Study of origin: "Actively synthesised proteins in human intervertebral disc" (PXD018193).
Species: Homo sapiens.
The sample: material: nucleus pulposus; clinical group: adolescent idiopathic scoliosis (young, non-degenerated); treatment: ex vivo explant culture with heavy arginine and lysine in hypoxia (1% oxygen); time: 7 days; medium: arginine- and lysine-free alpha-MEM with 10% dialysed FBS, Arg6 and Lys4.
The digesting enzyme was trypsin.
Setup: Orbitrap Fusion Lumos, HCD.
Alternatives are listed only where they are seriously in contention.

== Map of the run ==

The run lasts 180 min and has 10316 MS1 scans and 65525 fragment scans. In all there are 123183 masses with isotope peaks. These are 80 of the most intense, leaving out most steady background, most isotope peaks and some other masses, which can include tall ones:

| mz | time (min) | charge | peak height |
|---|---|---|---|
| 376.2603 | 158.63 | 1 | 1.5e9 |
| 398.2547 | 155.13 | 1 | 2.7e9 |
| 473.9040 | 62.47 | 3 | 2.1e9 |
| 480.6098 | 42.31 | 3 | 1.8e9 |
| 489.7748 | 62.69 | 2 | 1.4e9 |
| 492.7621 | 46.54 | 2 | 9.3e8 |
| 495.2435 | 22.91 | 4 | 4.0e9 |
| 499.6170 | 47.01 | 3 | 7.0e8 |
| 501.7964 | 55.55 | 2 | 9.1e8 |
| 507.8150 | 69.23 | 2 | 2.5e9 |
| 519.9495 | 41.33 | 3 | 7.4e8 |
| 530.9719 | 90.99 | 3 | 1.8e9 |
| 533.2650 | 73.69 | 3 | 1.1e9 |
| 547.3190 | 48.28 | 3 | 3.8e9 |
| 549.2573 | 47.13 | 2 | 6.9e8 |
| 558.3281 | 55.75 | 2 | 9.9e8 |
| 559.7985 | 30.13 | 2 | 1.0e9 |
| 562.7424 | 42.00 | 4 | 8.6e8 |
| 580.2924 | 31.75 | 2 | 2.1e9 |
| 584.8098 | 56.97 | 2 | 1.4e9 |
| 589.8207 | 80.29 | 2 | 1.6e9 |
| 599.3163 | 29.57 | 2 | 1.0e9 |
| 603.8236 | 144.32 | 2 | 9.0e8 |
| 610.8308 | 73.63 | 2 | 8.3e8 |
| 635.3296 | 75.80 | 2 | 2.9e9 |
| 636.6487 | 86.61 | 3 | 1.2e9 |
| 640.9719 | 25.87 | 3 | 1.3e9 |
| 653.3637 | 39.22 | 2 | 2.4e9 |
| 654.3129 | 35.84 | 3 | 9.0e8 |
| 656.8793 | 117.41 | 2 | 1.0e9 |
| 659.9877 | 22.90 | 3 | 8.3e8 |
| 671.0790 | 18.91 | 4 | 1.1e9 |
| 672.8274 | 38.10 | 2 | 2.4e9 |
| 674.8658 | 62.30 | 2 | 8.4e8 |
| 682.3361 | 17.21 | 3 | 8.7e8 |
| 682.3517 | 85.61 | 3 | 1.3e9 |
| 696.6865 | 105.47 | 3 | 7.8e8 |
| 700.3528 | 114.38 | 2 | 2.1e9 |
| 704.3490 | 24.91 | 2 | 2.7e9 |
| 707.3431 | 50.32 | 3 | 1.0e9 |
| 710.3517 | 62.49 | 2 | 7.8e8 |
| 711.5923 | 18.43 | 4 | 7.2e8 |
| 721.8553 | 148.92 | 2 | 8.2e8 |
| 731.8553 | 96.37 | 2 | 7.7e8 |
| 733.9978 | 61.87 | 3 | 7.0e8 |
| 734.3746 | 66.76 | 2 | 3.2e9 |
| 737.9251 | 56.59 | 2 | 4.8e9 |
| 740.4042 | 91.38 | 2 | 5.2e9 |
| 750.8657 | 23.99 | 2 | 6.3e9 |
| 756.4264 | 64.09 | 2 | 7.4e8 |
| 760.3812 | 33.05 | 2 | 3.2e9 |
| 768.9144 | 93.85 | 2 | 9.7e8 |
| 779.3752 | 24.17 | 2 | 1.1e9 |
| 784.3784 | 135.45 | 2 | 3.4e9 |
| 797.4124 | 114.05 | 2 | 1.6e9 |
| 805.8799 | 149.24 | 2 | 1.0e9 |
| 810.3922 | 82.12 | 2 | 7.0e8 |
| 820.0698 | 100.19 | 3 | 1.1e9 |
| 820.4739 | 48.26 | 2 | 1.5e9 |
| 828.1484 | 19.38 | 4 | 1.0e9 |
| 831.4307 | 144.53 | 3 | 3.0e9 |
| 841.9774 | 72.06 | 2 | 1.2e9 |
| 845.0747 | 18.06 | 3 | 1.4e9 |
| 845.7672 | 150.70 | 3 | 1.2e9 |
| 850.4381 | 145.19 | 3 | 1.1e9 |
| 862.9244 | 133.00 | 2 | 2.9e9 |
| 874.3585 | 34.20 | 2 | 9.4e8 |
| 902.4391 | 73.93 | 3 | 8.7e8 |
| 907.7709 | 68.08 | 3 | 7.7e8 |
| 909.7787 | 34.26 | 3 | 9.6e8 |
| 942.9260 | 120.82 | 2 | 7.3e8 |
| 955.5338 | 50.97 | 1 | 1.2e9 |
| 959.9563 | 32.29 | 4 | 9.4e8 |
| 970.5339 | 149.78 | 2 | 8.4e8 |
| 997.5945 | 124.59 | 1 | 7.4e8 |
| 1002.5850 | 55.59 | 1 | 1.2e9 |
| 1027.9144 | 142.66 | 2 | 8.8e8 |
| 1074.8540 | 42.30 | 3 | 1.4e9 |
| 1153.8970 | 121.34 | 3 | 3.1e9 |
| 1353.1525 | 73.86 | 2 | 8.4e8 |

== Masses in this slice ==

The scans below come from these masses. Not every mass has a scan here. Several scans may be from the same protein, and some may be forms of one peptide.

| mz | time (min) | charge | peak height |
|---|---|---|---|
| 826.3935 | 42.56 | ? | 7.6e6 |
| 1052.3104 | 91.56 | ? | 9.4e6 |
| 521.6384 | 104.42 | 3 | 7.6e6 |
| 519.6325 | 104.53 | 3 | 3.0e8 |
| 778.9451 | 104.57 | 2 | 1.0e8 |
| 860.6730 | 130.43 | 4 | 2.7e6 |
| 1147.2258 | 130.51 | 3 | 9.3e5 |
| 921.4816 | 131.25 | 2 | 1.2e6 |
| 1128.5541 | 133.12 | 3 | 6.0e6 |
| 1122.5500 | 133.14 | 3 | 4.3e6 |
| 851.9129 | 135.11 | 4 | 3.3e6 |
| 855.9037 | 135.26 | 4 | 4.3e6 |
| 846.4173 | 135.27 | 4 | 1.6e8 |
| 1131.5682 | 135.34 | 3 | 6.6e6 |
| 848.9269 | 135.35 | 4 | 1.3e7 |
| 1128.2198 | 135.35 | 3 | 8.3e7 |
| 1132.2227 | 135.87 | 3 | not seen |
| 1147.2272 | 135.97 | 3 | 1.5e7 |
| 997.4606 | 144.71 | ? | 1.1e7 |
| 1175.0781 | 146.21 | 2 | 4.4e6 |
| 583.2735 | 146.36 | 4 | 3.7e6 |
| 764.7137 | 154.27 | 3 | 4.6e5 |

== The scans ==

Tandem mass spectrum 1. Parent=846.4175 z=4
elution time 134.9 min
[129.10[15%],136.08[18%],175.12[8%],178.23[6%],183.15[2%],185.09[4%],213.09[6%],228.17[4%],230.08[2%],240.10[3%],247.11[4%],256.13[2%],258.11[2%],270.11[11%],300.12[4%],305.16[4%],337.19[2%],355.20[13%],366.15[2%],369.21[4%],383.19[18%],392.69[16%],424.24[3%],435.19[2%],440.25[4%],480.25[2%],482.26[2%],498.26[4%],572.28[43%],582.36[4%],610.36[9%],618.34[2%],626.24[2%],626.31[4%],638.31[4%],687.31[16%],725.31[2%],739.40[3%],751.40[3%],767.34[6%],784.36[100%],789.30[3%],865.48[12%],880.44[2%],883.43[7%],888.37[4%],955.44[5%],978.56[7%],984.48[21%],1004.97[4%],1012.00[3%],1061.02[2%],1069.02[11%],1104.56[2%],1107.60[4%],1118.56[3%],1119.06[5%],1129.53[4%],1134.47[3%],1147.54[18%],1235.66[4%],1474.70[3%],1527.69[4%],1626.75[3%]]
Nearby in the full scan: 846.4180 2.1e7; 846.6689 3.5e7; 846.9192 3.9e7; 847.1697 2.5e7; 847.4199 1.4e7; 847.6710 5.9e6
Proposed peptides:
* KVPDGLPSALEQLYMEHNNVYTVPDSYFR [very high, 99%]
Peak labels:
[129.10[15%] unassigned,136.08[18%] immonium Y,175.12[8%] y1,178.23[6%] unassigned,183.15[2%] unassigned,185.09[4%] int PS,213.09[6%] int PD,228.17[4%] b2,230.08[2%] unassigned,240.10[3%] int EQ-H2O,247.11[4%] unassigned,256.13[2%] int PSA,258.11[2%] int EQ,270.11[11%] int PDG,300.12[4%] int PDS,305.16[4%] y2-NH3,337.19[2%] unassigned,355.20[13%] int GLPS,366.15[2%] int HNN,369.21[4%] int LPSA,383.19[18%] int PDGL,392.69[16%] y6++,424.24[3%] b9-H2O++,435.19[2%] unassigned,440.25[4%] b4,480.25[2%] b5-NH3,482.26[2%] unassigned,498.26[4%] int PSALE,572.28[43%] y4,582.36[4%] a6,610.36[9%] b6,618.34[2%] b12++,626.24[2%] unassigned,626.31[4%] int PSALEQ,638.31[4%] unassigned,687.31[16%] y5,725.31[2%] unassigned,739.40[3%] unassigned,751.40[3%] unassigned,767.34[6%] y6-NH3,784.36[100%] y6,789.30[3%] unassigned,865.48[12%] b9,880.44[2%] unassigned,883.43[7%] y7,888.37[4%] unassigned,955.44[5%] unassigned,978.56[7%] b10,984.48[21%] y8,1004.97[4%] unassigned,1012.00[3%] b18++,1061.02[2%] unassigned,1069.02[11%] b19++,1104.56[2%] unassigned,1107.60[4%] b11,1118.56[3%] b20++,1119.06[5%] b20++ 13C,1129.53[4%] y9-H2O,1134.47[3%] unassigned,1147.54[18%] y9,1235.66[4%] b12,1474.70[3%] y12,1527.69[4%] unassigned,1626.75[3%] unassigned]

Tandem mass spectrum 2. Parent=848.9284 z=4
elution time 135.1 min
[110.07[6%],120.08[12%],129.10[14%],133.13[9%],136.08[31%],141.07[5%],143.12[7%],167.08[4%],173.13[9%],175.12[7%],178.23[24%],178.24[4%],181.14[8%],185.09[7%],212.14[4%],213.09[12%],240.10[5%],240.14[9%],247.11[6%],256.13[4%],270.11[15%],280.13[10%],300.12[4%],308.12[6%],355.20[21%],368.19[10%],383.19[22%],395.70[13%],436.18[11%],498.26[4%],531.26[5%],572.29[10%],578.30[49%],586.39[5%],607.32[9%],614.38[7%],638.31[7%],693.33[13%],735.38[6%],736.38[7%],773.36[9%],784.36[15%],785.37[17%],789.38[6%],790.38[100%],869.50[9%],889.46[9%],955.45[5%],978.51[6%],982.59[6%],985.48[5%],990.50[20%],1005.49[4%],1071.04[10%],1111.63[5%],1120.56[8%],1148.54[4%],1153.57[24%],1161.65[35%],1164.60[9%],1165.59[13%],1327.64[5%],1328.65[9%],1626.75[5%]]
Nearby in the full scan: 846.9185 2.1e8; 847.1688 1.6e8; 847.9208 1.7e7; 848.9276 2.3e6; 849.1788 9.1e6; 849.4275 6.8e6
Proposed peptides:
* K(+4.03)VPDGLPSALEQLYMEHNNVYTVPDSYFR(+6.02) [high, 90%]
Peak labels:
[110.07[6%] immonium H,120.08[12%] immonium F,129.10[14%] unassigned,133.13[9%] unassigned,136.08[31%] immonium Y,141.07[5%] unassigned,143.12[7%] unassigned,167.08[4%] int PS-H2O,173.13[9%] unassigned,175.12[7%] unassigned,178.23[24%] unassigned,178.24[4%] unassigned,181.14[8%] y1,185.09[7%] int PS,212.14[4%] unassigned,213.09[12%] int PD,240.10[5%] unassigned,240.14[9%] unassigned,247.11[6%] unassigned,256.13[4%] int PSA,270.11[15%] int PDG,280.13[10%] unassigned,300.12[4%] int PDS,308.12[6%] unassigned,355.20[21%] int GLPS,368.19[10%] unassigned,383.19[22%] int PDGL,395.70[13%] y6++,436.18[11%] unassigned,498.26[4%] int PSALE,531.26[5%] unassigned,572.29[10%] unassigned,578.30[49%] y4,586.39[5%] a6,607.32[9%] unassigned,614.38[7%] b6,638.31[7%] unassigned,693.33[13%] y5,735.38[6%] unassigned,736.38[7%] unassigned,773.36[9%] y6-NH3,784.36[15%] unassigned,785.37[17%] unassigned,789.38[6%] unassigned,790.38[100%] y6,869.50[9%] b9,889.46[9%] y7,955.45[5%] unassigned,978.51[6%] unassigned,982.59[6%] b10,985.48[5%] unassigned,990.50[20%] y8,1005.49[4%] unassigned,1071.04[10%] b19++,1111.63[5%] b11,1120.56[8%] b20++,1148.54[4%] unassigned,1153.57[24%] y9,1161.65[35%] unassigned,1164.60[9%] unassigned,1165.59[13%] unassigned,1327.64[5%] unassigned,1328.65[9%] unassigned,1626.75[5%] unassigned]

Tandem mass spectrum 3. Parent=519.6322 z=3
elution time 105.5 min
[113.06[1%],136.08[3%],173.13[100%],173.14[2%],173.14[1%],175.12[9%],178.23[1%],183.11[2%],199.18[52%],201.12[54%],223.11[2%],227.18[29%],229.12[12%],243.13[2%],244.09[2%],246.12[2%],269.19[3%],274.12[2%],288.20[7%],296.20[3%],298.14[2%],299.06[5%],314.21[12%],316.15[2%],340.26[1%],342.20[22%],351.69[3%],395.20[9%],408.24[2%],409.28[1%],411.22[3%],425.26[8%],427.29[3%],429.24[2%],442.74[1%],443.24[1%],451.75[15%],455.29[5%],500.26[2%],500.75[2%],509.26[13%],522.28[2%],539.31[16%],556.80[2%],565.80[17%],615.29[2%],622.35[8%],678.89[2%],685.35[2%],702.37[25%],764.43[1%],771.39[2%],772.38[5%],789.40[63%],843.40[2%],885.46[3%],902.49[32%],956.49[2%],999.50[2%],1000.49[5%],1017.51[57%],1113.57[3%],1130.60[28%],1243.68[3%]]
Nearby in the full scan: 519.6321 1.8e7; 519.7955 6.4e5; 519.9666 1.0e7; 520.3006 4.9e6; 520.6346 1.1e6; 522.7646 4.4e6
Proposed peptides:
* SLILLDLSYNHLR [very high, 99%]
Peak labels:
[113.06[1%] unassigned,136.08[3%] immonium Y,173.13[100%] a2,173.14[2%] unassigned,173.14[1%] unassigned,175.12[9%] y1,178.23[1%] unassigned,183.11[2%] b2-H2O,199.18[52%] int LI-CO,201.12[54%] b2,223.11[2%] unassigned,227.18[29%] int LI,229.12[12%] int LD,243.13[2%] unassigned,244.09[2%] unassigned,246.12[2%] unassigned,269.19[3%] unassigned,274.12[2%] unassigned,288.20[7%] y2,296.20[3%] b3-H2O,298.14[2%] int DLS-H2O,299.06[5%] unassigned,314.21[12%] b3,316.15[2%] int DLS,340.26[1%] int LIL,342.20[22%] int LLD,351.69[3%] y5++,395.20[9%] y6++,408.24[2%] y3-NH3,409.28[1%] b4-H2O,411.22[3%] unassigned,425.26[8%] y3,427.29[3%] b4,429.24[2%] int LDLS,442.74[1%] y7-H2O++,443.24[1%] y7-NH3++,451.75[15%] y7++,455.29[5%] int ILLD,500.26[2%] y8-H2O++,500.75[2%] y8-NH3++,509.26[13%] y8++,522.28[2%] y4-NH3,539.31[16%] y4,556.80[2%] y9-H2O++,565.80[17%] y9++,615.29[2%] unassigned,622.35[8%] y10++,678.89[2%] y11++,685.35[2%] y5-NH3,702.37[25%] y5,764.43[1%] unassigned,771.39[2%] y6-H2O,772.38[5%] y6-NH3,789.40[63%] y6,843.40[2%] unassigned,885.46[3%] y7-NH3,902.49[32%] y7,956.49[2%] unassigned,999.50[2%] y8-H2O,1000.49[5%] y8-NH3,1017.51[57%] y8,1113.57[3%] y9-NH3,1130.60[28%] y9,1243.68[3%] y10]

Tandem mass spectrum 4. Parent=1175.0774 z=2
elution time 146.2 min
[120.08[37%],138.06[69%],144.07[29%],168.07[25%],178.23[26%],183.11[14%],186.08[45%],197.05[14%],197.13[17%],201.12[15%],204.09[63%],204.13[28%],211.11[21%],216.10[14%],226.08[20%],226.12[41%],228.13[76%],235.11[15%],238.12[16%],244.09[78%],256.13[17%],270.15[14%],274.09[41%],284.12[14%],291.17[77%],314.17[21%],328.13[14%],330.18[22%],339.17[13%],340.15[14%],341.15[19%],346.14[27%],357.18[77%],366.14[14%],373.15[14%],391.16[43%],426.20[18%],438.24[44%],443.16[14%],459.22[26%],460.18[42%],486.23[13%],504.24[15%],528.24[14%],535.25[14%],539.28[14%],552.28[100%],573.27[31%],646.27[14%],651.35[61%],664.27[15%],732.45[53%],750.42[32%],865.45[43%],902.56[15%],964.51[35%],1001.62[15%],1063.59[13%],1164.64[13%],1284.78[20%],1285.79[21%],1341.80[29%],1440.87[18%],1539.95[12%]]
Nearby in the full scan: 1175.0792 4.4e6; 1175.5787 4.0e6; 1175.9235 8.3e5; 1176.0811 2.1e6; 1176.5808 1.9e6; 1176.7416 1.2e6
Proposed peptides: no reliable match

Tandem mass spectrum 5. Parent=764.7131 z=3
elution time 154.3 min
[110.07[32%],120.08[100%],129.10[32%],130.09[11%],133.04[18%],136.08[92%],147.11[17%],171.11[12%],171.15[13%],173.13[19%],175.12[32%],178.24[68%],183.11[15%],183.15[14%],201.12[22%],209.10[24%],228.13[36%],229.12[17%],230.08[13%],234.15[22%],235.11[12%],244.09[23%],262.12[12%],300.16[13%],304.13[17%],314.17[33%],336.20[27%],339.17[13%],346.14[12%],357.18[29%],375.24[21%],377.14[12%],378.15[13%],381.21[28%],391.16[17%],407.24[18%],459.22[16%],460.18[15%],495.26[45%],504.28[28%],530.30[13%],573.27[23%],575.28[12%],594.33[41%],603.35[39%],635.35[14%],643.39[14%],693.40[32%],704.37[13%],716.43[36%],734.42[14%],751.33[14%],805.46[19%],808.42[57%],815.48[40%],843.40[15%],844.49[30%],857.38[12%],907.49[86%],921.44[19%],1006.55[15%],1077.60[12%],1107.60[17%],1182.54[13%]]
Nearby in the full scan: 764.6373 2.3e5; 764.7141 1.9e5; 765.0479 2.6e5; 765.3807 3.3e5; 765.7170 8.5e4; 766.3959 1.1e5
Proposed peptides:
* INEFSISSFC(+57.02)TVVDVVNFSK [very high, 99%]
Peak labels:
[110.07[32%] unassigned,120.08[100%] immonium F,129.10[32%] y1-H2O,130.09[11%] y1-NH3,133.04[18%] immonium C(cam),136.08[92%] unassigned,147.11[17%] y1,171.11[12%] unassigned,171.15[13%] unassigned,173.13[19%] unassigned,175.12[32%] unassigned,178.24[68%] unassigned,183.11[15%] unassigned,183.15[14%] unassigned,201.12[22%] unassigned,209.10[24%] unassigned,228.13[36%] b2,229.12[17%] unassigned,230.08[13%] unassigned,234.15[22%] y2,235.11[12%] unassigned,244.09[23%] unassigned,262.12[12%] unassigned,300.16[13%] unassigned,304.13[17%] unassigned,314.17[33%] int VVD,336.20[27%] unassigned,339.17[13%] b3-H2O,346.14[12%] unassigned,357.18[29%] b3,375.24[21%] unassigned,377.14[12%] unassigned,378.15[13%] unassigned,381.21[28%] y3,391.16[17%] int NEF,407.24[18%] unassigned,459.22[16%] unassigned,460.18[15%] unassigned,495.26[45%] y4,504.28[28%] unassigned,530.30[13%] unassigned,573.27[23%] b5-H2O,575.28[12%] unassigned,594.33[41%] y5,603.35[39%] unassigned,635.35[14%] unassigned,643.39[14%] unassigned,693.40[32%] y6,704.37[13%] b6,716.43[36%] unassigned,734.42[14%] unassigned,751.33[14%] unassigned,805.46[19%] unassigned,808.42[57%] y7,815.48[40%] unassigned,843.40[15%] unassigned,844.49[30%] unassigned,857.38[12%] unassigned,907.49[86%] y8,921.44[19%] unassigned,1006.55[15%] y9,1077.60[12%] unassigned,1107.60[17%] y10,1182.54[13%] unassigned]

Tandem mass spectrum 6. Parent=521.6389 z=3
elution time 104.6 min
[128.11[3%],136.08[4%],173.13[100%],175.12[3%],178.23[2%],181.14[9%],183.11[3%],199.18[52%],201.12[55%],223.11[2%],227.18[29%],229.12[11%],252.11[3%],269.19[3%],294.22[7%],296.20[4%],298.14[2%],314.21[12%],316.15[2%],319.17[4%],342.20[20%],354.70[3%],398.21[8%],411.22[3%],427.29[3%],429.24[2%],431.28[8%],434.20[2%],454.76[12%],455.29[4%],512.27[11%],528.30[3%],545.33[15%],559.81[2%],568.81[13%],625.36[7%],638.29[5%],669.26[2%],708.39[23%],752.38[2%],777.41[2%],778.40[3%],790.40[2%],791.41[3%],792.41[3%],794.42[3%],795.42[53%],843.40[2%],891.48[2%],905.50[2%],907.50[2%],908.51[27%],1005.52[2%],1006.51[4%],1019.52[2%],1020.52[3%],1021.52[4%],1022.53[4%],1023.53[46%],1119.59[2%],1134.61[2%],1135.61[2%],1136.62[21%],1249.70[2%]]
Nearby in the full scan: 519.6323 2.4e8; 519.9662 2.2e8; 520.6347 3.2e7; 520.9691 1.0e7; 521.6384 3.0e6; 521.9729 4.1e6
Relative to scan 3, the neutral mass is about 6.02 Da heavier. Recurring here: scan 3's b2, b3 and b4. Moved by the same mass: that scan's y1 to 181.14, y2 to 294.22, y3 to 431.28, y4 to 545.33, y5 to 708.39.
Proposed peptides:
* SLILLDLSYNHLR(+6.02) [very high, 99%]
Peak labels:
[128.11[3%] unassigned,136.08[4%] immonium Y,173.13[100%] a2,175.12[3%] unassigned,178.23[2%] unassigned,181.14[9%] y1,183.11[3%] b2-H2O,199.18[52%] int LI-CO,201.12[55%] b2,223.11[2%] unassigned,227.18[29%] int LI,229.12[11%] int LD,252.11[3%] int NH,269.19[3%] unassigned,294.22[7%] y2,296.20[4%] b3-H2O,298.14[2%] int DLS-H2O,314.21[12%] b3,316.15[2%] int DLS,319.17[4%] unassigned,342.20[20%] int LLD,354.70[3%] y5++,398.21[8%] y6++,411.22[3%] unassigned,427.29[3%] b4,429.24[2%] int LDLS,431.28[8%] y3,434.20[2%] unassigned,454.76[12%] y7++,455.29[4%] int ILLD,512.27[11%] y8++,528.30[3%] y4-NH3,545.33[15%] y4,559.81[2%] y9-H2O++,568.81[13%] y9++,625.36[7%] y10++,638.29[5%] unassigned,669.26[2%] unassigned,708.39[23%] y5,752.38[2%] unassigned,777.41[2%] y6-H2O,778.40[3%] y6-NH3,790.40[2%] unassigned,791.41[3%] unassigned,792.41[3%] unassigned,794.42[3%] unassigned,795.42[53%] y6,843.40[2%] unassigned,891.48[2%] y7-NH3,905.50[2%] unassigned,907.50[2%] unassigned,908.51[27%] y7,1005.52[2%] y8-H2O,1006.51[4%] y8-NH3,1019.52[2%] unassigned,1020.52[3%] unassigned,1021.52[4%] unassigned,1022.53[4%] unassigned,1023.53[46%] y8,1119.59[2%] y9-NH3,1134.61[2%] unassigned,1135.61[2%] unassigned,1136.62[21%] y9,1249.70[2%] y10]

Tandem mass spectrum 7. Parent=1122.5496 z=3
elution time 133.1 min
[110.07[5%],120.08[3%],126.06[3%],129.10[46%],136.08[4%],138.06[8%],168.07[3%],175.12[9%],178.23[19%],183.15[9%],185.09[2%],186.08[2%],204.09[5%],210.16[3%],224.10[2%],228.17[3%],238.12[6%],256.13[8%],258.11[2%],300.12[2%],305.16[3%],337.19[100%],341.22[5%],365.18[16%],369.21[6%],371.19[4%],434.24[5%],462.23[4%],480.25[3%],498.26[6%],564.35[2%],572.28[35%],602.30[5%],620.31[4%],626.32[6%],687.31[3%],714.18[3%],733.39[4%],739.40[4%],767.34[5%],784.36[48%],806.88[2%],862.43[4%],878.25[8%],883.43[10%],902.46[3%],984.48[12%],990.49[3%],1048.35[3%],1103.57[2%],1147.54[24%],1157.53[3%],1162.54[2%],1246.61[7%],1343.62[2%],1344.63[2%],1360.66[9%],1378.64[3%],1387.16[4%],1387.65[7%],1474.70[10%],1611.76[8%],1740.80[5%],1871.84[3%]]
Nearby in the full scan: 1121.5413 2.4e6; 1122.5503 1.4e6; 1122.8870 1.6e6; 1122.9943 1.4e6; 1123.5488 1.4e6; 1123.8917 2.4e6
Relative to scan 1, the neutral mass is about 17.01 Da lighter. Recurring here: that scan's y1, y4, y5, y6, y7, y8, y9 and y12.
Proposed peptides:
* KVPDGLPSALEQ(-17.03)LYMEHNNVYTVPDSYFR [low, 50%]
* none of these [low, 50%]
Peak labels:
[110.07[5%] immonium H,120.08[3%] immonium F,126.06[3%] unassigned,129.10[46%] unassigned,136.08[4%] immonium Y,138.06[8%] unassigned,168.07[3%] unassigned,175.12[9%] y1,178.23[19%] unassigned,183.15[9%] unassigned,185.09[2%] unassigned,186.08[2%] unassigned,204.09[5%] unassigned,210.16[3%] b2-H2O,224.10[2%] unassigned,228.17[3%] b2,238.12[6%] int PSA-H2O,256.13[8%] int PSA,258.11[2%] unassigned,300.12[2%] int PDS,305.16[3%] y2-NH3,337.19[100%] unassigned,341.22[5%] unassigned,365.18[16%] unassigned,369.21[6%] int LPSA,371.19[4%] unassigned,434.24[5%] unassigned,462.23[4%] unassigned,480.25[3%] b5-NH3,498.26[6%] int PSALE,564.35[2%] unassigned,572.28[35%] y4,602.30[5%] unassigned,620.31[4%] unassigned,626.32[6%] unassigned,687.31[3%] y5,714.18[3%] unassigned,733.39[4%] unassigned,739.40[4%] unassigned,767.34[5%] y6-NH3,784.36[48%] y6,806.88[2%] unassigned,862.43[4%] unassigned,878.25[8%] unassigned,883.43[10%] y7,902.46[3%] unassigned,984.48[12%] y8,990.49[3%] unassigned,1048.35[3%] unassigned,1103.57[2%] unassigned,1147.54[24%] y9,1157.53[3%] unassigned,1162.54[2%] unassigned,1246.61[7%] y10,1343.62[2%] y11-NH3,1344.63[2%] y11-NH3 13C,1360.66[9%] y11,1378.64[3%] y23++,1387.16[4%] unassigned,1387.65[7%] unassigned,1474.70[10%] y12,1611.76[8%] y13,1740.80[5%] y14,1871.84[3%] y15]

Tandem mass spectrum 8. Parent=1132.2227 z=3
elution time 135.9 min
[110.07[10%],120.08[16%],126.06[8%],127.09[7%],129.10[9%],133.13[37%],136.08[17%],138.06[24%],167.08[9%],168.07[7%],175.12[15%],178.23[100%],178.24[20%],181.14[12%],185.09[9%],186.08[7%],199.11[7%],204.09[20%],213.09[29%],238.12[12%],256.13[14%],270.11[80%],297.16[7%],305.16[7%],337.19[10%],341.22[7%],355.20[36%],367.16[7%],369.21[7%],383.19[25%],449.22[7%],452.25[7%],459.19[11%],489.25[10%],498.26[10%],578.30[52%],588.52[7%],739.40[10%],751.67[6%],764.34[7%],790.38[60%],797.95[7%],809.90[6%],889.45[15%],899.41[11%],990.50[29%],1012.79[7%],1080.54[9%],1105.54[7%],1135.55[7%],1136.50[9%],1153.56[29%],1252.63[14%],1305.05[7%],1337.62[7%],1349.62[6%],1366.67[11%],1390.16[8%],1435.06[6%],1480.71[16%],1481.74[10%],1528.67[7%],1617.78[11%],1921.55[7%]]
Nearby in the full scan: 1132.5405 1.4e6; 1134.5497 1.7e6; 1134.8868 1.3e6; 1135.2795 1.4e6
Against scan 2, this peptide measures about 1.96 Da heavier. Shared peaks include that scan's y1, y4, y6, y7, y8 and y9.
Proposed peptides:
* K(+6.02)VPDGLPSALEQLYMEHNNVYTVPDSYFR(+6.02) [high, 90%]
Peak labels:
[110.07[10%] immonium H,120.08[16%] immonium F,126.06[8%] unassigned,127.09[7%] unassigned,129.10[9%] unassigned,133.13[37%] unassigned,136.08[17%] immonium Y,138.06[24%] unassigned,167.08[9%] unassigned,168.07[7%] unassigned,175.12[15%] unassigned,178.23[100%] unassigned,178.24[20%] unassigned,181.14[12%] y1,185.09[9%] unassigned,186.08[7%] unassigned,199.11[7%] unassigned,204.09[20%] unassigned,213.09[29%] unassigned,238.12[12%] int PSA-H2O,256.13[14%] int PSA,270.11[80%] int PDG,297.16[7%] unassigned,305.16[7%] unassigned,337.19[10%] unassigned,341.22[7%] unassigned,355.20[36%] int GLPS,367.16[7%] unassigned,369.21[7%] int LPSA,383.19[25%] int PDGL,449.22[7%] unassigned,452.25[7%] unassigned,459.19[11%] unassigned,489.25[10%] unassigned,498.26[10%] int PSALE,578.30[52%] y4,588.52[7%] unassigned,739.40[10%] unassigned,751.67[6%] unassigned,764.34[7%] unassigned,790.38[60%] y6,797.95[7%] unassigned,809.90[6%] unassigned,889.45[15%] y7,899.41[11%] unassigned,990.50[29%] y8,1012.79[7%] unassigned,1080.54[9%] unassigned,1105.54[7%] unassigned,1135.55[7%] y9-H2O,1136.50[9%] unassigned,1153.56[29%] y9,1252.63[14%] y10,1305.05[7%] unassigned,1337.62[7%] unassigned,1349.62[6%] unassigned,1366.67[11%] y11,1390.16[8%] y23++,1435.06[6%] unassigned,1480.71[16%] y12,1481.74[10%] unassigned,1528.67[7%] unassigned,1617.78[11%] y13,1921.55[7%] unassigned]

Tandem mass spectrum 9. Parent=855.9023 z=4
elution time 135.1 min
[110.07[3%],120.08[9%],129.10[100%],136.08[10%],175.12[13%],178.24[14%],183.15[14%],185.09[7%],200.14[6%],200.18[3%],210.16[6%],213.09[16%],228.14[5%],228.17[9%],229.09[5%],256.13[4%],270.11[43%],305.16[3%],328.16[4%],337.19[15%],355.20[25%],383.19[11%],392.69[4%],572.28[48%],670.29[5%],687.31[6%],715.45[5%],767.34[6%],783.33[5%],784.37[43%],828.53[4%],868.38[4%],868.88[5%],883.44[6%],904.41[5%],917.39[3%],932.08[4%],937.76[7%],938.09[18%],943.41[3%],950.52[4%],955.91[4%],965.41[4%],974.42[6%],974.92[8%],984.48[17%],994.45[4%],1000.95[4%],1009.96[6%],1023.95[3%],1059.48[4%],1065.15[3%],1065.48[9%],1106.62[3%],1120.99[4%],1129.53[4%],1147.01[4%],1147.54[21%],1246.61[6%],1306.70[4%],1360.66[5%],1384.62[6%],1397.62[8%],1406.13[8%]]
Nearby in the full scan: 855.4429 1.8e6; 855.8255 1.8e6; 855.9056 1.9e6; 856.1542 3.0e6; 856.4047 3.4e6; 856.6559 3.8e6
Proposed peptides:
* KVPDGLPSALEQLYMEHNNVYTVPDSYFR with a calcium ion in place of two protons (+37.947 Da); the site is not settled [low, 40%]
* none of these [low, 60%]
Peak labels:
[110.07[3%] immonium H,120.08[9%] immonium F,129.10[100%] unassigned,136.08[10%] immonium Y,175.12[13%] y1,178.24[14%] unassigned,183.15[14%] unassigned,185.09[7%] unassigned,200.14[6%] unassigned,200.18[3%] a2,210.16[6%] b2-H2O,213.09[16%] unassigned,228.14[5%] unassigned,228.17[9%] b2,229.09[5%] unassigned,256.13[4%] int PSA,270.11[43%] int PDG,305.16[3%] y2-NH3,328.16[4%] int NNV,337.19[15%] unassigned,355.20[25%] int GLPS,383.19[11%] int PDGL,392.69[4%] y6++,572.28[48%] y4,670.29[5%] y5-NH3,687.31[6%] y5,715.45[5%] unassigned,767.34[6%] y6-NH3,783.33[5%] unassigned,784.37[43%] y6,828.53[4%] unassigned,868.38[4%] unassigned,868.88[5%] unassigned,883.44[6%] y7,904.41[5%] unassigned,917.39[3%] unassigned,932.08[4%] unassigned,937.76[7%] y23+++,938.09[18%] y23+++ 13C,943.41[3%] unassigned,950.52[4%] unassigned,955.91[4%] unassigned,965.41[4%] unassigned,974.42[6%] unassigned,974.92[8%] unassigned,984.48[17%] y8,994.45[4%] y25+++,1000.95[4%] unassigned,1009.96[6%] unassigned,1023.95[3%] unassigned,1059.48[4%] unassigned,1065.15[3%] y27+++,1065.48[9%] y27+++ 13C,1106.62[3%] unassigned,1120.99[4%] unassigned,1129.53[4%] y9-H2O,1147.01[4%] unassigned,1147.54[21%] y9,1246.61[6%] y10,1306.70[4%] unassigned,1360.66[5%] y11,1384.62[6%] unassigned,1397.62[8%] y23-NH3++,1406.13[8%] y23++]

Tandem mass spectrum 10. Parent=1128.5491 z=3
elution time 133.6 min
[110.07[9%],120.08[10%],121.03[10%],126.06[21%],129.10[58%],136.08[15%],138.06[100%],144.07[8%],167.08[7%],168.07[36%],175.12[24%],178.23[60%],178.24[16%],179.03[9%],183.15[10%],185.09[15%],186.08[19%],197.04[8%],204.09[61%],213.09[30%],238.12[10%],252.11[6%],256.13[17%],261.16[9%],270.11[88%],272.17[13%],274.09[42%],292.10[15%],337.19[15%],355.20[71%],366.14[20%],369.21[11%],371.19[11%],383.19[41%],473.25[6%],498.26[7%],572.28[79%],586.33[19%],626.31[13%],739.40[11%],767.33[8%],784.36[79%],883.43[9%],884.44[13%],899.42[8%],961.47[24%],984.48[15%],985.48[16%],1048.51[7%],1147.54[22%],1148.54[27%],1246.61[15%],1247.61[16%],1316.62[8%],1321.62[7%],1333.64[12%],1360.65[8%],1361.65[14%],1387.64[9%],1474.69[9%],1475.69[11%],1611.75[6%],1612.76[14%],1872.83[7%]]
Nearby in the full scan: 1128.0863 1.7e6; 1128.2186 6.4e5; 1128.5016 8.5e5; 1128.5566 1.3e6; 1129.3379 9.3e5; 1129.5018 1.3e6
Against scan 1, this peptide measures about 0.98 Da heavier. Shared peaks include scan 1's y1, y4, y6, y7, y8 and y9. Moved by the same mass: that scan's y12 to 1475.69.
Proposed peptides:
* KVPDGLPSALEQLYMEHNN(+0.98)VYTVPDSYFR [low, 55%]
* KVPDGLPSALEQLYMEHN(+0.98)NVYTVPDSYFR [very low, 20%]
* none of these [very low, 25%]
Peak labels for the first candidate:
[110.07[9%] immonium H,120.08[10%] immonium F,121.03[10%] unassigned,126.06[21%] unassigned,129.10[58%] unassigned,136.08[15%] immonium Y,138.06[100%] unassigned,144.07[8%] unassigned,167.08[7%] unassigned,168.07[36%] unassigned,175.12[24%] y1,178.23[60%] unassigned,178.24[16%] unassigned,179.03[9%] unassigned,183.15[10%] unassigned,185.09[15%] unassigned,186.08[19%] unassigned,197.04[8%] unassigned,204.09[61%] unassigned,213.09[30%] unassigned,238.12[10%] int PSA-H2O,252.11[6%] unassigned,256.13[17%] int PSA,261.16[9%] unassigned,270.11[88%] int PDG,272.17[13%] unassigned,274.09[42%] unassigned,292.10[15%] unassigned,337.19[15%] unassigned,355.20[71%] int GLPS,366.14[20%] unassigned,369.21[11%] int LPSA,371.19[11%] int LEQ,383.19[41%] int PDGL,473.25[6%] unassigned,498.26[7%] int PSALE,572.28[79%] y4,586.33[19%] unassigned,626.31[13%] int PSALEQ,739.40[11%] unassigned,767.33[8%] y6-NH3,784.36[79%] y6,883.43[9%] y7,884.44[13%] unassigned,899.42[8%] unassigned,961.47[24%] unassigned,984.48[15%] y8,985.48[16%] y8 13C,1048.51[7%] unassigned,1147.54[22%] y9,1148.54[27%] y9 13C,1246.61[15%] y10,1247.61[16%] y10 13C,1316.62[8%] unassigned,1321.62[7%] unassigned,1333.64[12%] unassigned,1360.65[8%] unassigned,1361.65[14%] y11,1387.64[9%] y23++,1474.69[9%] unassigned,1475.69[11%] y12,1611.75[6%] unassigned,1612.76[14%] y13,1872.83[7%] y15]

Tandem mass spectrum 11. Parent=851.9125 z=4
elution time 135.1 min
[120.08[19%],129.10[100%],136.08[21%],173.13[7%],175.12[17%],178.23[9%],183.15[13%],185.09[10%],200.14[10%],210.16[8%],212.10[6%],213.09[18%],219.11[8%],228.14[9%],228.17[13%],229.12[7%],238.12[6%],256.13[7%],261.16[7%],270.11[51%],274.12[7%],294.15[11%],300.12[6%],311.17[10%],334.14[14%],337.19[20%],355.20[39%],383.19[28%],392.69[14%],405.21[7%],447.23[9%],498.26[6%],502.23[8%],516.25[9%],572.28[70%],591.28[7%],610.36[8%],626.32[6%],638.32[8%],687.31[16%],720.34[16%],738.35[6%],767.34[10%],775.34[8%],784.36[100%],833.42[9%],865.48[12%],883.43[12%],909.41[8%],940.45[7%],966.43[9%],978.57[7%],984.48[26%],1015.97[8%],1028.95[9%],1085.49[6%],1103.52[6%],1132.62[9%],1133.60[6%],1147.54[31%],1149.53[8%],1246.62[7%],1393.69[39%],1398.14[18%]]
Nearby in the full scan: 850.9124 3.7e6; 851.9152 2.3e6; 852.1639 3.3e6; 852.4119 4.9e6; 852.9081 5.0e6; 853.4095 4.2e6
Compared with scan 1, the neutral mass is about 21.98 Da heavier. The peaks in common include scan 1's y1, y4, y5, y6, y6++, y7, y8 and y9.
Proposed peptides:
* KVPDGLPSALEQLYMEHNNVYTVPDSYFR and a sodium ion in place of a proton (+21.982 Da), position not fixed by the fragments [high, 90%]
Peak labels:
[120.08[19%] immonium F,129.10[100%] unassigned,136.08[21%] immonium Y,173.13[7%] unassigned,175.12[17%] y1,178.23[9%] unassigned,183.15[13%] unassigned,185.09[10%] int PS,200.14[10%] unassigned,210.16[8%] b2-H2O,212.10[6%] unassigned,213.09[18%] int PD,219.11[8%] unassigned,228.14[9%] unassigned,228.17[13%] b2,229.12[7%] unassigned,238.12[6%] int PSA-H2O,256.13[7%] int PSA,261.16[7%] unassigned,270.11[51%] int PDG,274.12[7%] unassigned,294.15[11%] unassigned,300.12[6%] int PDS,311.17[10%] unassigned,334.14[14%] unassigned,337.19[20%] unassigned,355.20[39%] int GLPS,383.19[28%] int PDGL,392.69[14%] y6++,405.21[7%] int QLY,447.23[9%] unassigned,498.26[6%] int PSALE,502.23[8%] unassigned,516.25[9%] unassigned,572.28[70%] y4,591.28[7%] unassigned,610.36[8%] b6,626.32[6%] int PSALEQ,638.32[8%] unassigned,687.31[16%] y5,720.34[16%] unassigned,738.35[6%] unassigned,767.34[10%] y6-NH3,775.34[8%] unassigned,784.36[100%] y6,833.42[9%] unassigned,865.48[12%] b9,883.43[12%] y7,909.41[8%] unassigned,940.45[7%] unassigned,966.43[9%] unassigned,978.57[7%] b10,984.48[26%] y8,1015.97[8%] unassigned,1028.95[9%] y16++,1085.49[6%] y17++,1103.52[6%] unassigned,1132.62[9%] unassigned,1133.60[6%] unassigned,1147.54[31%] y9,1149.53[8%] unassigned,1246.62[7%] y10,1393.69[39%] unassigned,1398.14[18%] y23++]

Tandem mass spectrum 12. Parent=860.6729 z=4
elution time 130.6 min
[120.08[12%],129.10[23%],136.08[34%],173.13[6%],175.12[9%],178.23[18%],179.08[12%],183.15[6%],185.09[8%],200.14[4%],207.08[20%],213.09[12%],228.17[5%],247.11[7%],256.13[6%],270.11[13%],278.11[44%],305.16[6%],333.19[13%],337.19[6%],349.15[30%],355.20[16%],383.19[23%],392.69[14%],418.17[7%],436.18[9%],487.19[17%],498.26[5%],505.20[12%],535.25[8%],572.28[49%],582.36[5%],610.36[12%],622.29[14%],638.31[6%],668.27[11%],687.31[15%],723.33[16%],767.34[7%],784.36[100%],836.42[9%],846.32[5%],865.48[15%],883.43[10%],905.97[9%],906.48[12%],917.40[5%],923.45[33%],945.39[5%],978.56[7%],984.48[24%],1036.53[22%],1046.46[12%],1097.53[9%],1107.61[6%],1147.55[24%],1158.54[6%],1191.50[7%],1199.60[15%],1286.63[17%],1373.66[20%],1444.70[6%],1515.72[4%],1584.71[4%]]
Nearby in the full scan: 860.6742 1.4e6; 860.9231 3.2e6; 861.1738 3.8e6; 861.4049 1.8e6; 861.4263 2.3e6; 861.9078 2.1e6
Relative to scan 1, this peptide measures about 57.02 Da heavier. The peaks in common include scan 1's y1, y4, y5, y6, y6++, y7, y8 and y9. Moved by the same mass, divided by the ion's charge: that scan's b19++ to 1097.53.
Proposed peptides:
* KVPDGLPSALEQLYMEH(+57.02)NNVYTVPDSYFR [low, 55%]
* KVPDGLPSALEQLYME(+57.02)HNNVYTVPDSYFR [very low, 10%]
* KVPDGLPSALEQLYM(+57.02)EHNNVYTVPDSYFR [very low, 5%]
* none of these [very low, 30%]
Peak labels for the first candidate:
[120.08[12%] immonium F,129.10[23%] unassigned,136.08[34%] immonium Y,173.13[6%] unassigned,175.12[9%] y1,178.23[18%] unassigned,179.08[12%] unassigned,183.15[6%] unassigned,185.09[8%] int PS,200.14[4%] unassigned,207.08[20%] unassigned,213.09[12%] int PD,228.17[5%] b2,247.11[7%] unassigned,256.13[6%] int PSA,270.11[13%] int PDG,278.11[44%] unassigned,305.16[6%] y2-NH3,333.19[13%] unassigned,337.19[6%] unassigned,349.15[30%] unassigned,355.20[16%] int GLPS,383.19[23%] int PDGL,392.69[14%] y6++,418.17[7%] unassigned,436.18[9%] unassigned,487.19[17%] unassigned,498.26[5%] int PSALE,505.20[12%] unassigned,535.25[8%] unassigned,572.28[49%] y4,582.36[5%] a6,610.36[12%] b6,622.29[14%] unassigned,638.31[6%] unassigned,668.27[11%] unassigned,687.31[15%] y5,723.33[16%] unassigned,767.34[7%] y6-NH3,784.36[100%] y6,836.42[9%] unassigned,846.32[5%] unassigned,865.48[15%] b9,883.43[10%] y7,905.97[9%] unassigned,906.48[12%] unassigned,917.40[5%] unassigned,923.45[33%] unassigned,945.39[5%] unassigned,978.56[7%] b10,984.48[24%] y8,1036.53[22%] unassigned,1046.46[12%] y16++,1097.53[9%] b19++,1107.61[6%] b11,1147.55[24%] y9,1158.54[6%] unassigned,1191.50[7%] unassigned,1199.60[15%] unassigned,1286.63[17%] unassigned,1373.66[20%] unassigned,1444.70[6%] unassigned,1515.72[4%] unassigned,1584.71[4%] unassigned]

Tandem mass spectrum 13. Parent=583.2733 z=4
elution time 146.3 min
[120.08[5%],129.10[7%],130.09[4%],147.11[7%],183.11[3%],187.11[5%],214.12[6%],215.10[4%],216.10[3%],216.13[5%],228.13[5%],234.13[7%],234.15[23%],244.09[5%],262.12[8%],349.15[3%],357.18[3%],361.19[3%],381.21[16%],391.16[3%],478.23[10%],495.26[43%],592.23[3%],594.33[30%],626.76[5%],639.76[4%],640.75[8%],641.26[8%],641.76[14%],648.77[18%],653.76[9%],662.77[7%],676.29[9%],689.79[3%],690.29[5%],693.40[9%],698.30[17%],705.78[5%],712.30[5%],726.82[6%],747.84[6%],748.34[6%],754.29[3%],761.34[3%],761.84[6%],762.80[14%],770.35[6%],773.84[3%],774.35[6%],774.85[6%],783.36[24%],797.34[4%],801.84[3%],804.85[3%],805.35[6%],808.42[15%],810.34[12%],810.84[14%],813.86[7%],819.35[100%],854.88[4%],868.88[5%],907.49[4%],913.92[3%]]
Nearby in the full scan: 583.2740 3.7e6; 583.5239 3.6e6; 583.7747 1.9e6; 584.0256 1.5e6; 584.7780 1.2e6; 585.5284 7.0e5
Proposed peptides: no peptide assigned

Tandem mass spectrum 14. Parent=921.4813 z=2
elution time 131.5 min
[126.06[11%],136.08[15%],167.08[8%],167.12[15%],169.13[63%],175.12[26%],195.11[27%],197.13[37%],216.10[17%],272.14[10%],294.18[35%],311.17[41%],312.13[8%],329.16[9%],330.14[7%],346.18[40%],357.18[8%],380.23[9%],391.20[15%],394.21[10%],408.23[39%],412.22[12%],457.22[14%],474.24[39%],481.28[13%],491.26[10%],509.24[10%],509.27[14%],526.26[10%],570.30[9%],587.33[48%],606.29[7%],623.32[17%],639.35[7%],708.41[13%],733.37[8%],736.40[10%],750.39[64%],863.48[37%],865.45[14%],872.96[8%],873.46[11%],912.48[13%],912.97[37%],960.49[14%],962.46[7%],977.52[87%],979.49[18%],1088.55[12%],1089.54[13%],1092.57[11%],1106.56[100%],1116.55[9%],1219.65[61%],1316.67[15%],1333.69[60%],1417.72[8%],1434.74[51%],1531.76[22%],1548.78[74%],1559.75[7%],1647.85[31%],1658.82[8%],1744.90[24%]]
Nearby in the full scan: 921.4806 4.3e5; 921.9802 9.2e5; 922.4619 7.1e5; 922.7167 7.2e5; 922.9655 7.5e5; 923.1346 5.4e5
Proposed peptides:
* PPVNTNLENLYLQGNR [very high, 99%]
Peak labels:
[126.06[11%] unassigned,136.08[15%] immonium Y,167.08[8%] unassigned,167.12[15%] a2,169.13[63%] int PV-CO,175.12[26%] y1,195.11[27%] b2,197.13[37%] int PV,216.10[17%] int NT,272.14[10%] y2-NH3,294.18[35%] b3,311.17[41%] int PVN,312.13[8%] int NTN-H2O,329.16[9%] y3-NH3,330.14[7%] int NTN,346.18[40%] y3,357.18[8%] int NLE,380.23[9%] a4,391.20[15%] b4-NH3,394.21[10%] unassigned,408.23[39%] b4,412.22[12%] int PVNT,457.22[14%] y4-NH3,474.24[39%] y4,481.28[13%] a5,491.26[10%] b5-H2O,509.24[10%] unassigned,509.27[14%] b5,526.26[10%] int PVNTN,570.30[9%] y5-NH3,587.33[48%] y5,606.29[7%] b6-NH3,623.32[17%] b6,639.35[7%] int PVNTNL,708.41[13%] a7,733.37[8%] y6-NH3,736.40[10%] b7,750.39[64%] y6,863.48[37%] y7,865.45[14%] b8,872.96[8%] y15++,873.46[11%] y15++ 13C,912.48[13%] p-H2O++,912.97[37%] p-NH3++,960.49[14%] y8-NH3,962.46[7%] b9-NH3,977.52[87%] y8,979.49[18%] b9,1088.55[12%] y9-H2O,1089.54[13%] y9-NH3,1092.57[11%] b10,1106.56[100%] y9,1116.55[9%] unassigned,1219.65[61%] y10,1316.67[15%] y11-NH3,1333.69[60%] y11,1417.72[8%] y12-NH3,1434.74[51%] y12,1531.76[22%] y13-NH3,1548.78[74%] y13,1559.75[7%] unassigned,1647.85[31%] y14,1658.82[8%] unassigned,1744.90[24%] y15]

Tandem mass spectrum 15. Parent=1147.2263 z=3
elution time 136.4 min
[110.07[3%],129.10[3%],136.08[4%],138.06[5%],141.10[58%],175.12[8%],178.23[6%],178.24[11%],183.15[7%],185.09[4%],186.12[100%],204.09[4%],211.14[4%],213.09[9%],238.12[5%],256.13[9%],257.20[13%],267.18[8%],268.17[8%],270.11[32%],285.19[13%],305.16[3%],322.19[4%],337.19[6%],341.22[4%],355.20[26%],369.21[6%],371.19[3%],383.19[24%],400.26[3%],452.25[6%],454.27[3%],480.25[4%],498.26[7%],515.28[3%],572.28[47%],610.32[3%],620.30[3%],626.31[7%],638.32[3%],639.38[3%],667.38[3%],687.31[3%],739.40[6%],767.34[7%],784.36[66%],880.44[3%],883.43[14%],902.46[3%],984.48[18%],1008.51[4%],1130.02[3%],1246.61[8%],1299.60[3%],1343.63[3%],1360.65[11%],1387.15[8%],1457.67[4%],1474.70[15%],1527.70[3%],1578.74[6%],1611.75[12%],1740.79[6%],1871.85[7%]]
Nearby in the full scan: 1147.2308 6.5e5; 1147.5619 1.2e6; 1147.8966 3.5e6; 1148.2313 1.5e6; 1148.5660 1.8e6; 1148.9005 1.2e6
Against scan 1, this peptide measures about 57.02 Da heavier. Recurring here: scan 1's y1, y4, y5, y6, y7, y8 and y12. Shifted by that mass: that scan's b2 to 285.19, b6 to 667.38.
Proposed peptides:
* (+57.02)-KVPDGLPSALEQLYMEHNNVYTVPDSYFR [high, 90%]
Peak labels:
[110.07[3%] immonium H,129.10[3%] unassigned,136.08[4%] immonium Y,138.06[5%] unassigned,141.10[58%] unassigned,175.12[8%] y1,178.23[6%] unassigned,178.24[11%] unassigned,183.15[7%] int LP-CO,185.09[4%] int PS,186.12[100%] b1,204.09[4%] unassigned,211.14[4%] int LP,213.09[9%] int PD,238.12[5%] int PSA-H2O,256.13[9%] int PSA,257.20[13%] a2,267.18[8%] b2-H2O,268.17[8%] b2-NH3,270.11[32%] int PDG,285.19[13%] b2,305.16[3%] y2-NH3,322.19[4%] y2,337.19[6%] unassigned,341.22[4%] unassigned,355.20[26%] int GLPS,369.21[6%] int LPSA,371.19[3%] int LEQ,383.19[24%] int PDGL,400.26[3%] unassigned,452.25[6%] unassigned,454.27[3%] unassigned,480.25[4%] b4-NH3,498.26[7%] int PSALE,515.28[3%] unassigned,572.28[47%] y4,610.32[3%] unassigned,620.30[3%] unassigned,626.31[7%] int PSALEQ,638.32[3%] unassigned,639.38[3%] a6,667.38[3%] b6,687.31[3%] y5,739.40[6%] unassigned,767.34[7%] y6-NH3,784.36[66%] y6,880.44[3%] unassigned,883.43[14%] y7,902.46[3%] unassigned,984.48[18%] y8,1008.51[4%] unassigned,1130.02[3%] y18-NH3++,1246.61[8%] y10,1299.60[3%] unassigned,1343.63[3%] y11-NH3,1360.65[11%] y11,1387.15[8%] y23++,1457.67[4%] y12-NH3,1474.70[15%] y12,1527.70[3%] unassigned,1578.74[6%] unassigned,1611.75[12%] y13,1740.79[6%] y14,1871.85[7%] y15]

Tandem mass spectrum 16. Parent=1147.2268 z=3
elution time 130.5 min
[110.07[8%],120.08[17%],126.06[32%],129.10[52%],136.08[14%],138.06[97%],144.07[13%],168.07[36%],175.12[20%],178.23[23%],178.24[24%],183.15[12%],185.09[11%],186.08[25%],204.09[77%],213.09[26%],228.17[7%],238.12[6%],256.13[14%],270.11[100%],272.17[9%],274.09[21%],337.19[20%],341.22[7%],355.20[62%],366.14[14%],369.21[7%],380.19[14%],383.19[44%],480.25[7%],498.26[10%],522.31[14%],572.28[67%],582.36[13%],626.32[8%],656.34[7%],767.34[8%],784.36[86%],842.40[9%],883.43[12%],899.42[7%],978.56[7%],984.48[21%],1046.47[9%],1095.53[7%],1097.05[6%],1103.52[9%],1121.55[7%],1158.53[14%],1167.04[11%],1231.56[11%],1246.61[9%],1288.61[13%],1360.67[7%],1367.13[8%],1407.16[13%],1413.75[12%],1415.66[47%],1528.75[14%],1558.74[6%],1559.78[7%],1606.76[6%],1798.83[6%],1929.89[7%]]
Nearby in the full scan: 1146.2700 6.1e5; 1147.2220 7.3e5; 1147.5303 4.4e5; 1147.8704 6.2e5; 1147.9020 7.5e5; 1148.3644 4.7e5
Same precursor as scan 15, but 6 min earlier. A modification may sit on another residue here, which would move the fragments between the two sites. Shared peaks include that scan's y1, y4, y6, y7, y8 and y10.
Proposed peptides:
* KVPDGLPSALEQLYMEH(+57.02)NNVYTVPDSYFR [low, 60%]
* KVPDGLPSALEQLYME(+57.02)HNNVYTVPDSYFR [very low, 10%]
* none of these [very low, 30%]
Peak labels for the first candidate:
[110.07[8%] immonium H,120.08[17%] immonium F,126.06[32%] unassigned,129.10[52%] unassigned,136.08[14%] immonium Y,138.06[97%] unassigned,144.07[13%] unassigned,168.07[36%] unassigned,175.12[20%] y1,178.23[23%] unassigned,178.24[24%] unassigned,183.15[12%] unassigned,185.09[11%] unassigned,186.08[25%] unassigned,204.09[77%] unassigned,213.09[26%] unassigned,228.17[7%] b2,238.12[6%] int PSA-H2O,256.13[14%] int PSA,270.11[100%] int PDG,272.17[9%] unassigned,274.09[21%] unassigned,337.19[20%] unassigned,341.22[7%] unassigned,355.20[62%] int GLPS,366.14[14%] unassigned,369.21[7%] int LPSA,380.19[14%] unassigned,383.19[44%] int PDGL,480.25[7%] b5-NH3,498.26[10%] int PSALE,522.31[14%] unassigned,572.28[67%] y4,582.36[13%] unassigned,626.32[8%] int PSALEQ,656.34[7%] unassigned,767.34[8%] y6-NH3,784.36[86%] y6,842.40[9%] unassigned,883.43[12%] y7,899.42[7%] y14++,978.56[7%] b10,984.48[21%] y8,1046.47[9%] y16++,1095.53[7%] unassigned,1097.05[6%] unassigned,1103.52[9%] unassigned,1121.55[7%] unassigned,1158.53[14%] y18-NH3++,1167.04[11%] y18++,1231.56[11%] y19++,1246.61[9%] y10,1288.61[13%] unassigned,1360.67[7%] unassigned,1367.13[8%] y22++,1407.16[13%] y23-NH3++,1413.75[12%] unassigned,1415.66[47%] y23++,1528.75[14%] unassigned,1558.74[6%] unassigned,1559.78[7%] unassigned,1606.76[6%] y27++,1798.83[6%] unassigned,1929.89[7%] unassigned]

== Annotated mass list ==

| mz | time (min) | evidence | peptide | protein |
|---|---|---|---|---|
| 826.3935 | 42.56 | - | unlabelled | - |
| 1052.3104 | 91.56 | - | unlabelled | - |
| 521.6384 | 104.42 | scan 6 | SLILLDLSYNHLR(+6.02) | FMOD |
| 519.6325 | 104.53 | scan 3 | SLILLDLSYNHLR | FMOD |
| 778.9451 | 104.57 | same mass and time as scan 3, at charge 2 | SLILLDLSYNHLR | FMOD |
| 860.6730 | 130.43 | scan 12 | KVPDGLPSALEQLYMEH(+57.02)NNVYTVPDSYFR (uncertain) | FMOD, if the peptide is right |
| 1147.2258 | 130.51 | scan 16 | KVPDGLPSALEQLYMEH(+57.02)NNVYTVPDSYFR (uncertain) | FMOD, if the peptide is right |
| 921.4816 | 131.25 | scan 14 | PPVNTNLENLYLQGNR | FMOD |
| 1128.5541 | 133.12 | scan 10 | KVPDGLPSALEQLYMEHNN(+0.98)VYTVPDSYFR (uncertain) | FMOD, if the peptide is right |
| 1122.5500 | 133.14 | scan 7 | KVPDGLPSALEQ(-17.03)LYMEHNNVYTVPDSYFR (uncertain) | FMOD, if the peptide is right |
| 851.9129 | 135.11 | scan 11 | KVPDGLPSALEQLYMEHNNVYTVPDSYFR and a sodium ion in place of a proton (+21.982 Da), position not fixed by the fragments | FMOD |
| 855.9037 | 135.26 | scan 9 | KVPDGLPSALEQLYMEHNNVYTVPDSYFR, carrying a calcium ion in place of two protons (+37.947 Da) at an undetermined site (only a guess) | FMOD, if the peptide is right |
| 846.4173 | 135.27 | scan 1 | KVPDGLPSALEQLYMEHNNVYTVPDSYFR | FMOD |
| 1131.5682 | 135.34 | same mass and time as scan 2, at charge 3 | K(+4.03)VPDGLPSALEQLYMEHNNVYTVPDSYFR(+6.02) | FMOD |
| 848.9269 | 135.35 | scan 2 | K(+4.03)VPDGLPSALEQLYMEHNNVYTVPDSYFR(+6.02) | FMOD |
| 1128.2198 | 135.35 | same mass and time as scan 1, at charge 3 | KVPDGLPSALEQLYMEHNNVYTVPDSYFR | FMOD |
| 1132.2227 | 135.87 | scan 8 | K(+6.02)VPDGLPSALEQLYMEHNNVYTVPDSYFR(+6.02) | FMOD |
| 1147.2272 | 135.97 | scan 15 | (+57.02)-KVPDGLPSALEQLYMEHNNVYTVPDSYFR | FMOD |
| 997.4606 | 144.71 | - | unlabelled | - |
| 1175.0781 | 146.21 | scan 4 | unlabelled | - |
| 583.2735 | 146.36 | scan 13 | unlabelled | - |
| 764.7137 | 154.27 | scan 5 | INEFSISSFC(+57.02)TVVDVVNFSK | FMOD |

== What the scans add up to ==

- Scans 1, 2, 3, 5, 6, 8, 11, 14 and 15: 4 peptides of Fibromodulin (FMOD, Q06828). These scans cover residues 224-265 and 309-344 of its 376 residues. Scans 7, 9, 10, 12 and 16 may belong here too.